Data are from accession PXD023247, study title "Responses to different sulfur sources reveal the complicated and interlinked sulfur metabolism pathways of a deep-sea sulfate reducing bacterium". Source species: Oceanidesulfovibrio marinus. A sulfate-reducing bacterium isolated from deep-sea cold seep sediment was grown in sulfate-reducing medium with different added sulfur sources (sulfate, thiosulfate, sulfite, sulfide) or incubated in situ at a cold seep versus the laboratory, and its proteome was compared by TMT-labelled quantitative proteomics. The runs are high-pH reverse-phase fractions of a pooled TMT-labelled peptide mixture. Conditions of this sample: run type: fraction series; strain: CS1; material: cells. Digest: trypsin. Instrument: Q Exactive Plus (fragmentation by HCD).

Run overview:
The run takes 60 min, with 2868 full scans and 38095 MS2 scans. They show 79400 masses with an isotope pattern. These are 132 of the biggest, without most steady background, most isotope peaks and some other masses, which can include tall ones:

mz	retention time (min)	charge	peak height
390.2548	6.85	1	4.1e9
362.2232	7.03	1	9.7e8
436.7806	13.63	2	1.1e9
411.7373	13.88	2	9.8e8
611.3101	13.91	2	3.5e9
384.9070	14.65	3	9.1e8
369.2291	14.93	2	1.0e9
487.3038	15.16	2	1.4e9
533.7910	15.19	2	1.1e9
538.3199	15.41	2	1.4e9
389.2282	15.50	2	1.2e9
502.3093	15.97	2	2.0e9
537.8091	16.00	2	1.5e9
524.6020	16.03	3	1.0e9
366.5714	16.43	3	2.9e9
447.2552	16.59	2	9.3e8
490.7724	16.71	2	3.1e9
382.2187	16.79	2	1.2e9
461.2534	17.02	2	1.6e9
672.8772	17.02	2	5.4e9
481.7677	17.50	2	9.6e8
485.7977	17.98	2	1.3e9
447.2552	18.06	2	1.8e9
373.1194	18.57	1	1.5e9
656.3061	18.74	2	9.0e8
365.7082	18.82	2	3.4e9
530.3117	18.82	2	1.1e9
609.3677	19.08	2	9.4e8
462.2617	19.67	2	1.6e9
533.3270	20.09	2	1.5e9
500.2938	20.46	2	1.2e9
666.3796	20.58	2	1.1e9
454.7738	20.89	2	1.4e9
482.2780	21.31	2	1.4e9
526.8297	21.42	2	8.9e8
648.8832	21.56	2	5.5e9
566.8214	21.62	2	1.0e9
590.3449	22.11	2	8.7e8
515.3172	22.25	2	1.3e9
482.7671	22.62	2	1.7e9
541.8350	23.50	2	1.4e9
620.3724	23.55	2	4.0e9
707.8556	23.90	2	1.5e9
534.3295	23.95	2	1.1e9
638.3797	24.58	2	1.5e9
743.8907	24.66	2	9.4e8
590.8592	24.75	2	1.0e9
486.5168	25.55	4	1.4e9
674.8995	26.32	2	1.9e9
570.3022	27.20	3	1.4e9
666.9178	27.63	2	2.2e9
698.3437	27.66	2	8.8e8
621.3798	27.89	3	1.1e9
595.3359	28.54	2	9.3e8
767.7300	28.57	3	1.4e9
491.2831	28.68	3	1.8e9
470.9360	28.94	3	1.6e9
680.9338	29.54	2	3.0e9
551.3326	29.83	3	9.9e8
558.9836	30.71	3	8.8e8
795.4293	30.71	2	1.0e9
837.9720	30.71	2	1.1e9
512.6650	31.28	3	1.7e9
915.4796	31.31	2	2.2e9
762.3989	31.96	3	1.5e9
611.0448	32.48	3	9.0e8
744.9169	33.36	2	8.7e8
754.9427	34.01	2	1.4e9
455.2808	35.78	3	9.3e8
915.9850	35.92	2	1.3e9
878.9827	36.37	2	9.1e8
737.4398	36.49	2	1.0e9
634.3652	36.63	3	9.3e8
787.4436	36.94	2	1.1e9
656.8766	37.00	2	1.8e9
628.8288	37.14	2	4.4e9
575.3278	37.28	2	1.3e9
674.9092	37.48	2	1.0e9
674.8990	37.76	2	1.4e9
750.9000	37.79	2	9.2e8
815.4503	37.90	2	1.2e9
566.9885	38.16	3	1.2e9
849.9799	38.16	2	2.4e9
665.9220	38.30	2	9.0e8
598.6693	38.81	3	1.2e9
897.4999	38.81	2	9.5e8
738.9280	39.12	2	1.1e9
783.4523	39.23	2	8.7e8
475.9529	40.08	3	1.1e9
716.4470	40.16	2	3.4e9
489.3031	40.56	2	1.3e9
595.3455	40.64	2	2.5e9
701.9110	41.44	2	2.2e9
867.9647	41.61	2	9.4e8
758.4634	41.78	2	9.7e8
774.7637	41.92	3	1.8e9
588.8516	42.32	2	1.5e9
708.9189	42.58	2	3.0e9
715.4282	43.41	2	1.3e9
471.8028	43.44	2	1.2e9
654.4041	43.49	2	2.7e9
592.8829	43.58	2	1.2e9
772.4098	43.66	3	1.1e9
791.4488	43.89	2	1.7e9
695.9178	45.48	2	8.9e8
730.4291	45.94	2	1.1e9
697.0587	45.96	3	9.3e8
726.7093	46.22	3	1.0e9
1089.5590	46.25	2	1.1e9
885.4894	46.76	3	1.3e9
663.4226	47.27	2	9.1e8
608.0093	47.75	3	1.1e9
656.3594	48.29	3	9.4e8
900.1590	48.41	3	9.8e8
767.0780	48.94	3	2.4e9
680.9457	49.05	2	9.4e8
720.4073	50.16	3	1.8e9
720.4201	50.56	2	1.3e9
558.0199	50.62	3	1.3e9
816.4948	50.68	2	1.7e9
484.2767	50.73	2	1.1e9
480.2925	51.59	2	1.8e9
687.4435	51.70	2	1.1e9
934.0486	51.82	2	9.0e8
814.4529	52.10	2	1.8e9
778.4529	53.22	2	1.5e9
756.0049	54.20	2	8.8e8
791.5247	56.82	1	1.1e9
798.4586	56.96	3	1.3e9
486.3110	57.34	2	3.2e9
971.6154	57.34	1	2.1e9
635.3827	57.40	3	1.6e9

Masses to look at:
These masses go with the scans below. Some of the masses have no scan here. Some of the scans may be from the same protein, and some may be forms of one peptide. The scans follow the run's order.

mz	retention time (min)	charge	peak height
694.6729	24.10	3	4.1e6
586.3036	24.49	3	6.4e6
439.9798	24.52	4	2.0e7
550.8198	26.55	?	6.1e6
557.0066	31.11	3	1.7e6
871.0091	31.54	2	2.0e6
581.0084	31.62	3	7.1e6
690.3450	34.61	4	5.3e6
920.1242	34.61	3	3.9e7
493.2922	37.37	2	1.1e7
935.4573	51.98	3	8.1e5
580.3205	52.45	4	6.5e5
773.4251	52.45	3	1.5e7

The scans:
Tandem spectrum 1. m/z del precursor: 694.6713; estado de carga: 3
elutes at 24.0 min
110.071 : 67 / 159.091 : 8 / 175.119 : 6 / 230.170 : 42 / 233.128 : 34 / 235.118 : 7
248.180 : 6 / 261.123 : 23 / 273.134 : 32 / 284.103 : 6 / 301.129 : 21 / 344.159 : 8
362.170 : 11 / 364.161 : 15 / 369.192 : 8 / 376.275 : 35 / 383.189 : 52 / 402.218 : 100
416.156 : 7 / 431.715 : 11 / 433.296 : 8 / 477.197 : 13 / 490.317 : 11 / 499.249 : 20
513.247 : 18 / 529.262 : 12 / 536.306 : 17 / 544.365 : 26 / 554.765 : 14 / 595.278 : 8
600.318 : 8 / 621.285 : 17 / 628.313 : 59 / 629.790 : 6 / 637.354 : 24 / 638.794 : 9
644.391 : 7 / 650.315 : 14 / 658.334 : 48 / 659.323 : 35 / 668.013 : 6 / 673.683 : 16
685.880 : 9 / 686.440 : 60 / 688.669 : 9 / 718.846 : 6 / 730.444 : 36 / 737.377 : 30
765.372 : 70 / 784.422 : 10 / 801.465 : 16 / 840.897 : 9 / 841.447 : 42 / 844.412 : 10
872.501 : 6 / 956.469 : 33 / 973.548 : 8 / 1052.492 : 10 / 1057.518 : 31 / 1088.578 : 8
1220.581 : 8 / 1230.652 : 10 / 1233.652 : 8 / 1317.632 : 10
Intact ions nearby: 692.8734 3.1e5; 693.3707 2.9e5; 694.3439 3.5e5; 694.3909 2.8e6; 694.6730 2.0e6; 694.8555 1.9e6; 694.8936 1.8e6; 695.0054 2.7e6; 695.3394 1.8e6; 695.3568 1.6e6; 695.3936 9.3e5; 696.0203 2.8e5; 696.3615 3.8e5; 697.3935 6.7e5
Labelled peaks: y1+ +K(tmt) 376.275, y2+ +C(cam) 536.306, y3+ +T 637.354, y4+ +F 784.422, y5+ +G 841.447, y6+ +N(deam) 956.469, y7+ +T 1057.518, y7++ 529.262, y8+ +Y 1220.581, y9+ +P 1317.632, y9++ 659.323, y12++ +PEH 840.897, b2+ +(tmt)-GD 402.218, b4+ +PE 628.313, b5+ +H 765.372, b5++ 383.189, b6++ +P 431.715, b7++ +Y 513.247, b9++ +TN(deam) 621.285, y9-H2O++ 650.315, y10-H2O++ 718.846, b6-H2O+ 844.412, b8-H2O++ 554.765, a4+ 600.318, a5+ 737.377, precursor-H2O+++ 688.669, int(PY-CO) 233.128, int(HP) 235.118, int(PY) 261.123, int(PYT-H2O) 344.159, int(PYT) 362.170, int(PEH) 364.161, int(PYTN(deam)) 477.197, imm. H 110.071, intact tag 230.170
Rank 1: (tmt)-GDPEHPYTN(deam)GFTC(cam)K(tmt), 99%

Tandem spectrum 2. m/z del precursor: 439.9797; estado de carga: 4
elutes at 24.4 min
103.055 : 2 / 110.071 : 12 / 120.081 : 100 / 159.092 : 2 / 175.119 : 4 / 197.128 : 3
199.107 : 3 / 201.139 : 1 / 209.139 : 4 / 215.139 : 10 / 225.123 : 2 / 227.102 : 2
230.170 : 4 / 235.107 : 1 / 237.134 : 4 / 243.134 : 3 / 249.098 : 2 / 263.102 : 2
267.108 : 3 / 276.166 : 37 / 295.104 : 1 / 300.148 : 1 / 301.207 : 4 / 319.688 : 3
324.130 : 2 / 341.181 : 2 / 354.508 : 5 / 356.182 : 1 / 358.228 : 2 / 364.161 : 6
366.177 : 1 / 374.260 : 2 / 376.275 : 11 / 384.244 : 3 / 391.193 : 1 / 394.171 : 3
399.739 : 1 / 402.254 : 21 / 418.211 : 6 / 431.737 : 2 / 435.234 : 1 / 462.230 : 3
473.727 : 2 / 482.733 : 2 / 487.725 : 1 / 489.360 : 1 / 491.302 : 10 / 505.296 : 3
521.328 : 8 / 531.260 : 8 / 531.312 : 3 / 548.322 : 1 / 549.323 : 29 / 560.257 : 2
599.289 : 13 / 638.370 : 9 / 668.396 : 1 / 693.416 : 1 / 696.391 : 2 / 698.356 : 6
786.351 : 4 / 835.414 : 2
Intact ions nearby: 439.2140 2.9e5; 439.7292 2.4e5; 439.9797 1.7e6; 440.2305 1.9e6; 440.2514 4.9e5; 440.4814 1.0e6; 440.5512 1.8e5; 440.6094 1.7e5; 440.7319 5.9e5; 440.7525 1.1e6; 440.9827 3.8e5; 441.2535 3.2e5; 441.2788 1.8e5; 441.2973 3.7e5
Labelled peaks: y1+ +R 175.119, y2+ +T 276.166, y3+ +D 391.193, y4+ +A 462.230, y5+ +H 599.289, y5++ 300.148, y6+ +V 698.356, y7+ +H 835.414, y7++ 418.211, y8++ +E 482.733, y9++ +P 531.260, y9+++ 354.508, b1+ +(tmt)-A 301.207, b2+ +T 402.254, b3+ +F 549.323, b4+ +F 696.391, y8-H2O++ 473.727, b2-H2O+ 384.244, b3-H2O+ 531.312, a2+ 374.260, a3+ 521.328, a4+ 668.396, int(PE-CO) 199.107, int(HV-CO) 209.139, int(PE) 227.102, int(HV) 237.134, int(EH-H2O) 249.098, int(EH) 267.108, int(HAD) 324.130, int(PEH) 364.161, int(EHV) 366.177, imm. H 110.071, imm. F 120.081, intact tag 230.170
Rank 1: (tmt)-ATFFPEHVHADTR, 99%

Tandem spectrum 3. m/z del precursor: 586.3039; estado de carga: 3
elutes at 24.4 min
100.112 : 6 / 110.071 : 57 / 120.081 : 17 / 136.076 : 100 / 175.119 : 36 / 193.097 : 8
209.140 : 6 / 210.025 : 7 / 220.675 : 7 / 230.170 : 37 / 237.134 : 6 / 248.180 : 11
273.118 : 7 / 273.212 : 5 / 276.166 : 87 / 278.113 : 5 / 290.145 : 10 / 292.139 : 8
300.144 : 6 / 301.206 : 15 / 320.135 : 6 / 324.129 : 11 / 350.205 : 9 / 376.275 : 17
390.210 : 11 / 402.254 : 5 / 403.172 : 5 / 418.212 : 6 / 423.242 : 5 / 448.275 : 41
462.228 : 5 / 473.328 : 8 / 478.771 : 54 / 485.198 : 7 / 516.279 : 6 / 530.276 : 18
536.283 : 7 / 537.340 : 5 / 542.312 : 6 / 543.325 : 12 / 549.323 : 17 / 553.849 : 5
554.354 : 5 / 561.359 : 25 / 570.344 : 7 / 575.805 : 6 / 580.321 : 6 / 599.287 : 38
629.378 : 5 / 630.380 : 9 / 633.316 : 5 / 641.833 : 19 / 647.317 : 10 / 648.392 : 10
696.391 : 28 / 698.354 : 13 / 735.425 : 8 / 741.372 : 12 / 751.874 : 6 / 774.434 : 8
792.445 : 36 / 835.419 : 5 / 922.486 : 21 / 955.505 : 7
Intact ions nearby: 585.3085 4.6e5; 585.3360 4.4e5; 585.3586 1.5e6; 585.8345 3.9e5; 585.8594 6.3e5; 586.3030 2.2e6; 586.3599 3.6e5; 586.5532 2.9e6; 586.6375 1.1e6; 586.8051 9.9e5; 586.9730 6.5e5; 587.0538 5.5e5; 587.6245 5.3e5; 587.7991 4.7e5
The same neutral mass as scan 2, at another charge and at about the same time. Shared peaks include that scan's b4+, y1+, y2+, y4+, y5+, y6+, y7+ and y7++.
Labelled peaks: y1+ +R 175.119, y2+ +T 276.166, y4+ +AD 462.228, y5+ +H 599.287, y6+ +V 698.354, y7+ +H 835.419, y7++ 418.212, b1+ +(tmt)-A 301.206, b2+ +T 402.254, b3+ +F 549.323, b4+ +F 696.391, b6+ +PE 922.486, b7++ +H 530.276, b11++ 741.372, a1+ 273.212, int(HAD) 324.129, imm. H 110.071, imm. F 120.081, intact tag 230.170
Rank 1: (tmt)-ATFFPEHVHADTR, 99%

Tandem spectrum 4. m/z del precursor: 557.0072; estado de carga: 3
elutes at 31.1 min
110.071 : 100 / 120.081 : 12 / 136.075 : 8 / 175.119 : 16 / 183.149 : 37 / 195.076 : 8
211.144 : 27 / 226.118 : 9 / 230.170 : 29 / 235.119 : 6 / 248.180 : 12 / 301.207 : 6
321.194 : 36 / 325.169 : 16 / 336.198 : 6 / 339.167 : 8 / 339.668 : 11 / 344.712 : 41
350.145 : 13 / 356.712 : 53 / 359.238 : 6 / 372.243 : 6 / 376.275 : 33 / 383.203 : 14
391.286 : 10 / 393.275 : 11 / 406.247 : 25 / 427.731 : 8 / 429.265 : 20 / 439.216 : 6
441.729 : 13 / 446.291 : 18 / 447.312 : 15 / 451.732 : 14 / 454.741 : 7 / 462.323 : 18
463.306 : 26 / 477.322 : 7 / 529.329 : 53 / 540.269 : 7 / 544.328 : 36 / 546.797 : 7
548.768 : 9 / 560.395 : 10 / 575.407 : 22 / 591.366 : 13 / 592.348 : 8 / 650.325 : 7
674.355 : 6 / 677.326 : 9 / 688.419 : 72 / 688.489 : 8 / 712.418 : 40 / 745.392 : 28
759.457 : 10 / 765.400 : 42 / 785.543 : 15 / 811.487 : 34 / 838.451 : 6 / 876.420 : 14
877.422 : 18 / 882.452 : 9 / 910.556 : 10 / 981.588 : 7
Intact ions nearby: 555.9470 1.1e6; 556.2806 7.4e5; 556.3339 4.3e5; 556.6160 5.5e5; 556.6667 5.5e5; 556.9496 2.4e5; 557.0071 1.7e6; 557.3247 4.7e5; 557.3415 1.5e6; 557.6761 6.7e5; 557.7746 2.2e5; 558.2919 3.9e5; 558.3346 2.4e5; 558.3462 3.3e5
Labelled peaks: y1+ +K(tmt) 376.275, y2+ +S 463.306, y3+ +Q 591.366, y4+ +P 688.419, y4++ 344.712, y5+ +A 759.457, b3+ +(tmt)-LSN 544.328, b5+ +PA 712.418, b6+ +V 811.487, b7+ +V 910.556, b8+ +A 981.588, y4-NH3++ 336.198, intact tag 230.170
Rank 1: (tmt)-LSNPAVVAPQSK(tmt), 99%

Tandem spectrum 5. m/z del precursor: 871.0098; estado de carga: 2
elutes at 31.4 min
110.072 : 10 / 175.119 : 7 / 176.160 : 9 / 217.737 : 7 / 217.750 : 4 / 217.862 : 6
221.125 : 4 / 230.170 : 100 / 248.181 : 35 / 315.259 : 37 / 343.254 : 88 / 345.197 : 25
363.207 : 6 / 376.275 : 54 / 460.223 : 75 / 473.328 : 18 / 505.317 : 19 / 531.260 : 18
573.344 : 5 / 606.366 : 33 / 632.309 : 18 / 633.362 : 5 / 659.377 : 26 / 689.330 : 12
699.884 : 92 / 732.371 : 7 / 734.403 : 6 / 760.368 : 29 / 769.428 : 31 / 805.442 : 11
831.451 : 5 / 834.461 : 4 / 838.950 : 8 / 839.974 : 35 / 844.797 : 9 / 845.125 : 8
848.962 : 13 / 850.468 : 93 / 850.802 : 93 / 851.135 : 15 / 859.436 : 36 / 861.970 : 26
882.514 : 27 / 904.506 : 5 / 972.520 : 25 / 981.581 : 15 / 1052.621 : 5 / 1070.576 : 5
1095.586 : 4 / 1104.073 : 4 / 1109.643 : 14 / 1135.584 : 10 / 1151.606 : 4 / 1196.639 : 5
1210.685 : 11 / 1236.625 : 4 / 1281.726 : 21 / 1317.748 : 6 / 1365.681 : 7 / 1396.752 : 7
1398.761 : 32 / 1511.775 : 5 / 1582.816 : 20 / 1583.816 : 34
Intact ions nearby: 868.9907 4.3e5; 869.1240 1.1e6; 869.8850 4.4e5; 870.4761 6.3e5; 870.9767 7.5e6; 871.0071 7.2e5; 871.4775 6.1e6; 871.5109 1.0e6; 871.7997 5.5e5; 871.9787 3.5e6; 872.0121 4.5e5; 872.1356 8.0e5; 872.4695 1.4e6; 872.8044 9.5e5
Labelled peaks: y1+ +K(tmt) 376.275, y2+ +P 473.328, y3+ +C(cam) 633.362, y4+ +T 734.403, y5+ +A 805.442, y6+ +V 904.506, y11+ 1398.761, y11++ 699.884, b1+ +(tmt)-I 343.254, a1+ 315.259, intact tag 230.170
Rank 1: (tmt)-IPPTAQVATC(cam)PK(tmt), 99%
Likely co-fragmented peptide: (tmt)-DDATGAVLYTEK(tmt)/2 at m/z 870.98, with b2+ 460.223, y2+ 505.317, b3+ 531.260, y3+ 606.366, b4+ 632.309, b5+ 689.330, b6+ 760.368, y4+ 769.428, b7+ 859.436, y5+ 882.514, b8+ 972.520, y6+ 981.581, y7+ 1052.621, y8+ 1109.643, b9+ 1135.584, y9+ 1210.685, b10+ 1236.625, y10+ 1281.726, y11+ 1396.752

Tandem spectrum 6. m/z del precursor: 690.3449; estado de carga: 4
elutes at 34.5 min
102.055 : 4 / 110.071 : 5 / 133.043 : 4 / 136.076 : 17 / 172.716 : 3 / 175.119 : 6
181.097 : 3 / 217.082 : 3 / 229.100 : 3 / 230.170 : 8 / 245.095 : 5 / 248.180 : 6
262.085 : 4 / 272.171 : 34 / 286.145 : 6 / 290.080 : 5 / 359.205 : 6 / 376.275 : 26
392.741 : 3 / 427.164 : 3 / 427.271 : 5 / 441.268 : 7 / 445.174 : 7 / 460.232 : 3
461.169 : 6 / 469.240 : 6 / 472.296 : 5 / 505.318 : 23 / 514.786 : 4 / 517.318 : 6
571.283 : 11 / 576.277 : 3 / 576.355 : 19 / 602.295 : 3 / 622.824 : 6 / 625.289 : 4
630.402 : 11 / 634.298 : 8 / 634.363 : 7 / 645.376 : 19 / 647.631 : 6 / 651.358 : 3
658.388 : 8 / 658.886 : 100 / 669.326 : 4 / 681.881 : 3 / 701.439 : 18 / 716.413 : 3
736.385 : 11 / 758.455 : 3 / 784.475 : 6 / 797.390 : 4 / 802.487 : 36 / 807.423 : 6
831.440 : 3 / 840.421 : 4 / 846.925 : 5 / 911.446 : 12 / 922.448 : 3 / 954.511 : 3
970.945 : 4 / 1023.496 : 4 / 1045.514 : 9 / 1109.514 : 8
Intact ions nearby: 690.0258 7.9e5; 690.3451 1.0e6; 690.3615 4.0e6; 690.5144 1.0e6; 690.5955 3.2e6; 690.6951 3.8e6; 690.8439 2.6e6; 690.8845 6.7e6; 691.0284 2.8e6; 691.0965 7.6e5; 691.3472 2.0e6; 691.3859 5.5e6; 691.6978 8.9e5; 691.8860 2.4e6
Labelled peaks: y1+ +R 175.119, y2+ +P 272.171, y3+ +S 359.205, y5+ +PD 571.283, y5++ 286.145, y8+ +PTA 840.421, y9++ +P 469.240, b2+ +(tmt)-EL 472.296, b6+ 954.511, b9++ +PIH 651.358, b12++ +FED 846.925, b13++ +E 911.446, y6-NH3+ 625.289, y9-H2O++ 460.232, imm. E 102.055, imm. H 110.071, intact tag 230.170
Rank 1: (tmt)-ELPQEQPIHFEDEPPTAPDSPR, 90%

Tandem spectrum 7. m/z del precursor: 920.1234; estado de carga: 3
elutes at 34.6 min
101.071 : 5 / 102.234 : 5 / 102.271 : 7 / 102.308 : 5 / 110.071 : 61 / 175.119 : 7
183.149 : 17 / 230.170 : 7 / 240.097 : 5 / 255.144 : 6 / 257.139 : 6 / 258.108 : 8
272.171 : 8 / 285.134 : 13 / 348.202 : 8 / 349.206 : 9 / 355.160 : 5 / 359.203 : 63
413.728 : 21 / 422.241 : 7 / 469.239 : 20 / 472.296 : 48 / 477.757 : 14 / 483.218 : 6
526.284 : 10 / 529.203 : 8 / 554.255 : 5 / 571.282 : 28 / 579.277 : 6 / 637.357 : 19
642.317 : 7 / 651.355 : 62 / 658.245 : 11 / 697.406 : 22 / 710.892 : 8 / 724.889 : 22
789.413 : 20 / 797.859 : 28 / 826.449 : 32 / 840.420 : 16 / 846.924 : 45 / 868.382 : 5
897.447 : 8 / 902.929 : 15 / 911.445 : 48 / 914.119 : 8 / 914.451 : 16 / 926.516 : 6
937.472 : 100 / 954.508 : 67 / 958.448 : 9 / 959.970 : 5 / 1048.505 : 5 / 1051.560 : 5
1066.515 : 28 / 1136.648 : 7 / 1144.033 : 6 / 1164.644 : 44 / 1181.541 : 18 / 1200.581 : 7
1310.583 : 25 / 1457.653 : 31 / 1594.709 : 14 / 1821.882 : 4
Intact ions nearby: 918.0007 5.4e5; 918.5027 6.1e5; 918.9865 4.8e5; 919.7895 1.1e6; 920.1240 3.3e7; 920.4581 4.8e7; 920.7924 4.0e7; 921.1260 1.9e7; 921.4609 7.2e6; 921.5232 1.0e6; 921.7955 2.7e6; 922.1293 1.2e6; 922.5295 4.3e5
The same neutral mass as scan 6, at another charge and at about the same time. Recurring here: scan 6's b12++, b13++, y1+, y2+, y3+, y5+, y8+ and y9++.
Labelled peaks: y1+ +R 175.119, y2+ +P 272.171, y3+ +S 359.203, y5+ +PD 571.282, y6+ +A 642.317, y8+ +PT 840.420, y9+ +P 937.472, y9++ 469.239, y10+ +E 1066.515, y11+ +D 1181.541, y12+ +E 1310.583, y13+ +F 1457.653, y14+ +H 1594.709, y14++ 797.859, y16++ +PI 902.929, y20++ 1144.033, b2+ +(tmt)-EL 472.296, b4+ +PQ 697.406, b5+ +E 826.449, b6+ +Q 954.508, b7+ +P 1051.560, b8+ +I 1164.644, b9++ +H 651.355, b10++ +F 724.889, b11++ +E 789.413, b12++ +D 846.924, b13+ +E 1821.882, b13++ 911.445, b14++ +P 959.970, b19++ 1200.581, y2-NH3+ 255.144, y5-NH3+ 554.255, y10-H2O+ 1048.505, y17-NH3++ 958.448, a6+ 926.516, a8+ 1136.648, precursor-H2O+++ 914.119, precursor-NH3+++ 914.451, int(QE-H2O) 240.097, int(HF-CO) 257.139, int(QE) 258.108, int(HF) 285.134, int(PIH) 348.202, int(PQE) 355.160, int(PQEQ) 483.218, int(HFED) 529.203, int(PPTAPD) 579.277, imm. Q 101.071, imm. H 110.071, intact tag 230.170
Rank 1: (tmt)-ELPQEQPIHFEDEPPTAPDSPR, 98%

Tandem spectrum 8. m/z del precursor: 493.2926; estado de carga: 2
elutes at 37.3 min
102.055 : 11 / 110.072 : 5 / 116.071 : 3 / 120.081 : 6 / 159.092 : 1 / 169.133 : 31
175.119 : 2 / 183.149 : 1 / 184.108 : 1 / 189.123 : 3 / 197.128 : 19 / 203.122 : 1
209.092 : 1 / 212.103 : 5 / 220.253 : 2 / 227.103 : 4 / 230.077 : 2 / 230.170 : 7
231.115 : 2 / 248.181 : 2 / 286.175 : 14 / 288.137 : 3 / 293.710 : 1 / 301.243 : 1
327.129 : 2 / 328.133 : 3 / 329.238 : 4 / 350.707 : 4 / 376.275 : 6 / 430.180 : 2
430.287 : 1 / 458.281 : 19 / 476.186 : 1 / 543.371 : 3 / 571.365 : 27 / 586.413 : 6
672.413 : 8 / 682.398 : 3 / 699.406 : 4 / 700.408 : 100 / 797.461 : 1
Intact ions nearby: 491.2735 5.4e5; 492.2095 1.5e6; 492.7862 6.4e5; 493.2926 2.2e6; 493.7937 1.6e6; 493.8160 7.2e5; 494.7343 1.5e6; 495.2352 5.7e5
Labelled peaks: y2+ +VA 189.123, y3+ +P 286.175, b1+ +(tmt)-V 329.238, b2+ +E 458.281, b3+ +I 571.365, b4+ +E 700.408, b5+ +P 797.461, b4-H2O+ 682.398, a1+ 301.243, a2+ 430.287, a3+ 543.371, a4+ 672.413, int(PV-CO) 169.133, int(PV) 197.128, int(EP-H2O) 209.092, int(EP) 227.103, imm. E 102.055, intact tag 230.170
Rank 1: (tmt)-VEIEPVA, 60%

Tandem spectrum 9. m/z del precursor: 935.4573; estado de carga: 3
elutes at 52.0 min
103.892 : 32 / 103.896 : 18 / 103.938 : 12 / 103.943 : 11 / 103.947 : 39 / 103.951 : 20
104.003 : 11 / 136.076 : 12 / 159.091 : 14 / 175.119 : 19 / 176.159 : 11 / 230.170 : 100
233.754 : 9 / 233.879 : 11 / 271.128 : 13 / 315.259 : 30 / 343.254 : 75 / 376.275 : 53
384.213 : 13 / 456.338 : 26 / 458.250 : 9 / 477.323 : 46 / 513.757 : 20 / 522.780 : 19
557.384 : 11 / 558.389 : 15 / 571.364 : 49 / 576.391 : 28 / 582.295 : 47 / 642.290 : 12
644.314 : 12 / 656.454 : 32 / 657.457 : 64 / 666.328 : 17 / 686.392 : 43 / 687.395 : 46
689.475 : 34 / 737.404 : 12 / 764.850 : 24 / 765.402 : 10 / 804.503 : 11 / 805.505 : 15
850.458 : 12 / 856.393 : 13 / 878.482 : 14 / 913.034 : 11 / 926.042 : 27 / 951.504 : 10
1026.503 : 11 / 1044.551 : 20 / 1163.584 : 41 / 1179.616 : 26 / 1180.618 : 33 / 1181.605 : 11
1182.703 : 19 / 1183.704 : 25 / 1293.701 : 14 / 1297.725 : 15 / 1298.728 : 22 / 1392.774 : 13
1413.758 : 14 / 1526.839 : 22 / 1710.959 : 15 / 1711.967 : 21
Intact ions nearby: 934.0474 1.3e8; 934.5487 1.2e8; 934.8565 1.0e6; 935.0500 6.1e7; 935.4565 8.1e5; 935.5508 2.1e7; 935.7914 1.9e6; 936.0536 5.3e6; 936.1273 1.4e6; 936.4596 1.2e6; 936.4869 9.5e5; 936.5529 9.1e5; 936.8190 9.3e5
Labelled peaks: y1+ +R 175.119, y3+ +PW 458.250, y5+ +GE 644.314, y7+ +PD 856.393, y10+ +PPL 1163.584, y10++ 582.295, b7+ 1026.503, imm. Y 136.076, imm. W 159.091, intact tag 230.170
Rank 1: (tmt)-AEFYSQAMADQGLPPLPDGEPWR, 90%
Likely co-fragmented peptide: (tmt)-IIDDYTIDIVTK(tmt)/2 at m/z 934.05, with y1+ 376.275, b2+ 456.338, y2+ 477.323, b3+ 571.364, y3+ 576.391, b4+ 686.392, y4+ 689.475, y5+ 804.503

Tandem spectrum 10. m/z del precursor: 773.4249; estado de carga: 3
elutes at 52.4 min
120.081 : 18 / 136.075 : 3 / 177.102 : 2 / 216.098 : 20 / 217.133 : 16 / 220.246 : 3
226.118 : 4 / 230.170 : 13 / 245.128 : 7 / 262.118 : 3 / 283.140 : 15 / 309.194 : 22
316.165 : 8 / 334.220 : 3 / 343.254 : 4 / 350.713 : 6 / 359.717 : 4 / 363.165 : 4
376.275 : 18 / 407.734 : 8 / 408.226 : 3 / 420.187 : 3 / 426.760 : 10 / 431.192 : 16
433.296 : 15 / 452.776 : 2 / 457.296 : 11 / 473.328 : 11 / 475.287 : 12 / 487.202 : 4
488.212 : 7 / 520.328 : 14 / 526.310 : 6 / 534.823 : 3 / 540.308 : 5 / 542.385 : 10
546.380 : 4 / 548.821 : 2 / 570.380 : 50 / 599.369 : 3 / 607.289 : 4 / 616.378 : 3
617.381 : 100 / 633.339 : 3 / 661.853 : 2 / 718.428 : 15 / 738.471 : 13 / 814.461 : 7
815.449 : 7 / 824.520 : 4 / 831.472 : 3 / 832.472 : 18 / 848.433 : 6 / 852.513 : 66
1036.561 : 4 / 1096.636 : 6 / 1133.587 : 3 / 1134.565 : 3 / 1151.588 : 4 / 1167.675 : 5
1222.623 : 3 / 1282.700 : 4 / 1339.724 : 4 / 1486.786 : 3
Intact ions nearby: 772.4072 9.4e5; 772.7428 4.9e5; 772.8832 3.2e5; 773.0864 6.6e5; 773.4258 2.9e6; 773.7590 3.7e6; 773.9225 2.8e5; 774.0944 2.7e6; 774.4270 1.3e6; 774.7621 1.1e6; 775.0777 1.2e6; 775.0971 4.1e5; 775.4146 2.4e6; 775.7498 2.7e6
Labelled peaks: y1+ +K(tmt) 376.275, y2+ +G 433.296, y3+ +S 520.328, y4+ +P 617.381, y4++ 309.194, y5+ +T 718.428, y5++ 359.717, y6+ +N 832.472, y8+ +GF 1036.561, y9+ +D 1151.588, y10+ +A 1222.623, b1+ +(tmt)-L 343.254, b2+ +N 457.296, b3+ +I 570.380, b5+ +PA 738.471, b6+ +N 852.513, b8+ +PF 1096.636, b9+ +A 1167.675, b10+ +D 1282.700, b11+ +G 1339.724, b12+ +F 1486.786, y4-H2O+ 599.369, y5-H2O++ 350.713, y6-H2O+ 814.461, y6-NH3+ 815.449, y6-H2O++ 407.734, y6-NH3++ 408.226, y9-H2O+ 1133.587, y9-NH3+ 1134.565, a3+ 542.385, a6+ 824.520, int(NT) 216.098, int(PF-CO) 217.133, int(PF) 245.128, int(FN) 262.118, int(PAN) 283.140, int(PFA) 316.165, int(FNT) 363.165, int(GFNT) 420.187, int(PFAD) 431.192, int(PFADG) 488.212, imm. F 120.081, intact tag 230.170
Rank 1: (tmt)-LNIPANPFADGFNTPSGK(tmt), 99%

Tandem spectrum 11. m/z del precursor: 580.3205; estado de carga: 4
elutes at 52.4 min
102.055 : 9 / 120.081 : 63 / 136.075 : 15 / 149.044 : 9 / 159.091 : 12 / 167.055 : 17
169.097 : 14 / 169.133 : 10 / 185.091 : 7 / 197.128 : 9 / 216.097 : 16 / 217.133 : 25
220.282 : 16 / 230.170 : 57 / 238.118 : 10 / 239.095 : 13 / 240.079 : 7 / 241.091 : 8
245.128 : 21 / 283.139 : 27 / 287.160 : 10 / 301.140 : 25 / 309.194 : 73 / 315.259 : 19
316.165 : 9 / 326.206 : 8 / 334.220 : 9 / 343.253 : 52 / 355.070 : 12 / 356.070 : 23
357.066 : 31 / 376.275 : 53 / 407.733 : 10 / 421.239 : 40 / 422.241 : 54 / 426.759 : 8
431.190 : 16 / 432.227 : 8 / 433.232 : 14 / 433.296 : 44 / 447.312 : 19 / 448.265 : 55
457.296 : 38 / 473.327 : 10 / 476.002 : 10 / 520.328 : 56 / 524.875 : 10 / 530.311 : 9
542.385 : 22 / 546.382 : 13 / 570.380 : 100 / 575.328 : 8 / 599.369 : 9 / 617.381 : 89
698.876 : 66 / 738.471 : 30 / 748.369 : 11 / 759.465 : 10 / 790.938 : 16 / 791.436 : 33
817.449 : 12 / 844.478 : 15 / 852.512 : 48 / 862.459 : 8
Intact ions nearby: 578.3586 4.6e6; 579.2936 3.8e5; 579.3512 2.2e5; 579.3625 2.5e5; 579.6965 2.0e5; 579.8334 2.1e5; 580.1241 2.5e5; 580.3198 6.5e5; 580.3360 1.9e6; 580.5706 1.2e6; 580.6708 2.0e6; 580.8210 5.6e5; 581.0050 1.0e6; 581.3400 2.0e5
The same neutral mass as scan 10, in a different charge state and at about the same time. The peaks in common include that scan's b3+, b5+, b6+, y1+, y2+, y3+, y4+ and y4++.
Labelled peaks: y1+ +K(tmt) 376.275, y2+ +G 433.296, y3+ +S 520.328, y4+ +P 617.381, y4++ 309.194, b1+ +(tmt)-L 343.253, b2+ +N 457.296, b3+ +I 570.380, b5+ +PA 738.471, b6+ +N 852.512, y4-H2O+ 599.369, y6-H2O++ 407.733, a1+ 315.259, a3+ 542.385, int(PA) 169.097, int(PS) 185.091, int(NT) 216.097, int(PF-CO) 217.133, int(PF) 245.128, int(PAN) 283.139, int(PFA) 316.165, int(PFAD) 431.190, imm. F 120.081, intact tag 230.170
Rank 1: (tmt)-LNIPANPFADGFNTPSGK(tmt), 99%

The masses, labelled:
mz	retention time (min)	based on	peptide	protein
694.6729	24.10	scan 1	(tmt)-GDPEHPYTN(deam)GFTC(cam)K(tmt)	Molybdopterin oxidoreductase family protein (A0ABX6NGJ2)
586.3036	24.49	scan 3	(tmt)-ATFFPEHVHADTR	Molybdopterin oxidoreductase family protein (A0ABX6NGJ2)
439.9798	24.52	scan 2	(tmt)-ATFFPEHVHADTR	Molybdopterin oxidoreductase family protein (A0ABX6NGJ2)
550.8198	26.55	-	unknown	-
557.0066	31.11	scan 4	(tmt)-LSNPAVVAPQSK(tmt)	Molybdopterin oxidoreductase family protein (A0ABX6NGJ2)
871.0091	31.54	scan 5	(tmt)-IPPTAQVATC(cam)PK(tmt)	Yip1 domain-containing protein (A0A6P1ZKS0)
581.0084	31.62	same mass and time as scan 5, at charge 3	(tmt)-IPPTAQVATC(cam)PK(tmt)	Yip1 domain-containing protein (A0A6P1ZKS0)
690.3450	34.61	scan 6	(tmt)-ELPQEQPIHFEDEPPTAPDSPR	Yip1 domain-containing protein (A0A6P1ZKS0)
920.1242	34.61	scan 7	(tmt)-ELPQEQPIHFEDEPPTAPDSPR	Yip1 domain-containing protein (A0A6P1ZKS0)
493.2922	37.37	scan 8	(tmt)-VEIEPVA (uncertain)	Molybdopterin oxidoreductase family protein (A0ABX6NGJ2), if the peptide is right
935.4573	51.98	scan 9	(tmt)-AEFYSQAMADQGLPPLPDGEPWR	Molybdopterin oxidoreductase family protein (A0ABX6NGJ2)
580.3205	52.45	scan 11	(tmt)-LNIPANPFADGFNTPSGK(tmt)	Molybdopterin oxidoreductase family protein (A0ABX6NGJ2)
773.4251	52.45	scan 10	(tmt)-LNIPANPFADGFNTPSGK(tmt)	Molybdopterin oxidoreductase family protein (A0ABX6NGJ2)

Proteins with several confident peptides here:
- Scans 1, 2, 3, 4, 9, 10 and 11: 5 peptides of Molybdopterin oxidoreductase family protein (E8L03_08020, A0ABX6NGJ2). These scans cover residues 31-44, 46-58, 375-386 and 507-547 of its 673 residues. Scan 8 may belong here too.
- Scans 5, 6 and 7: 2 peptides of Yip1 domain-containing protein (DQK91_00285, A0A6P1ZKS0). These scans cover residues 19-30 and 39-60 of its 371 residues.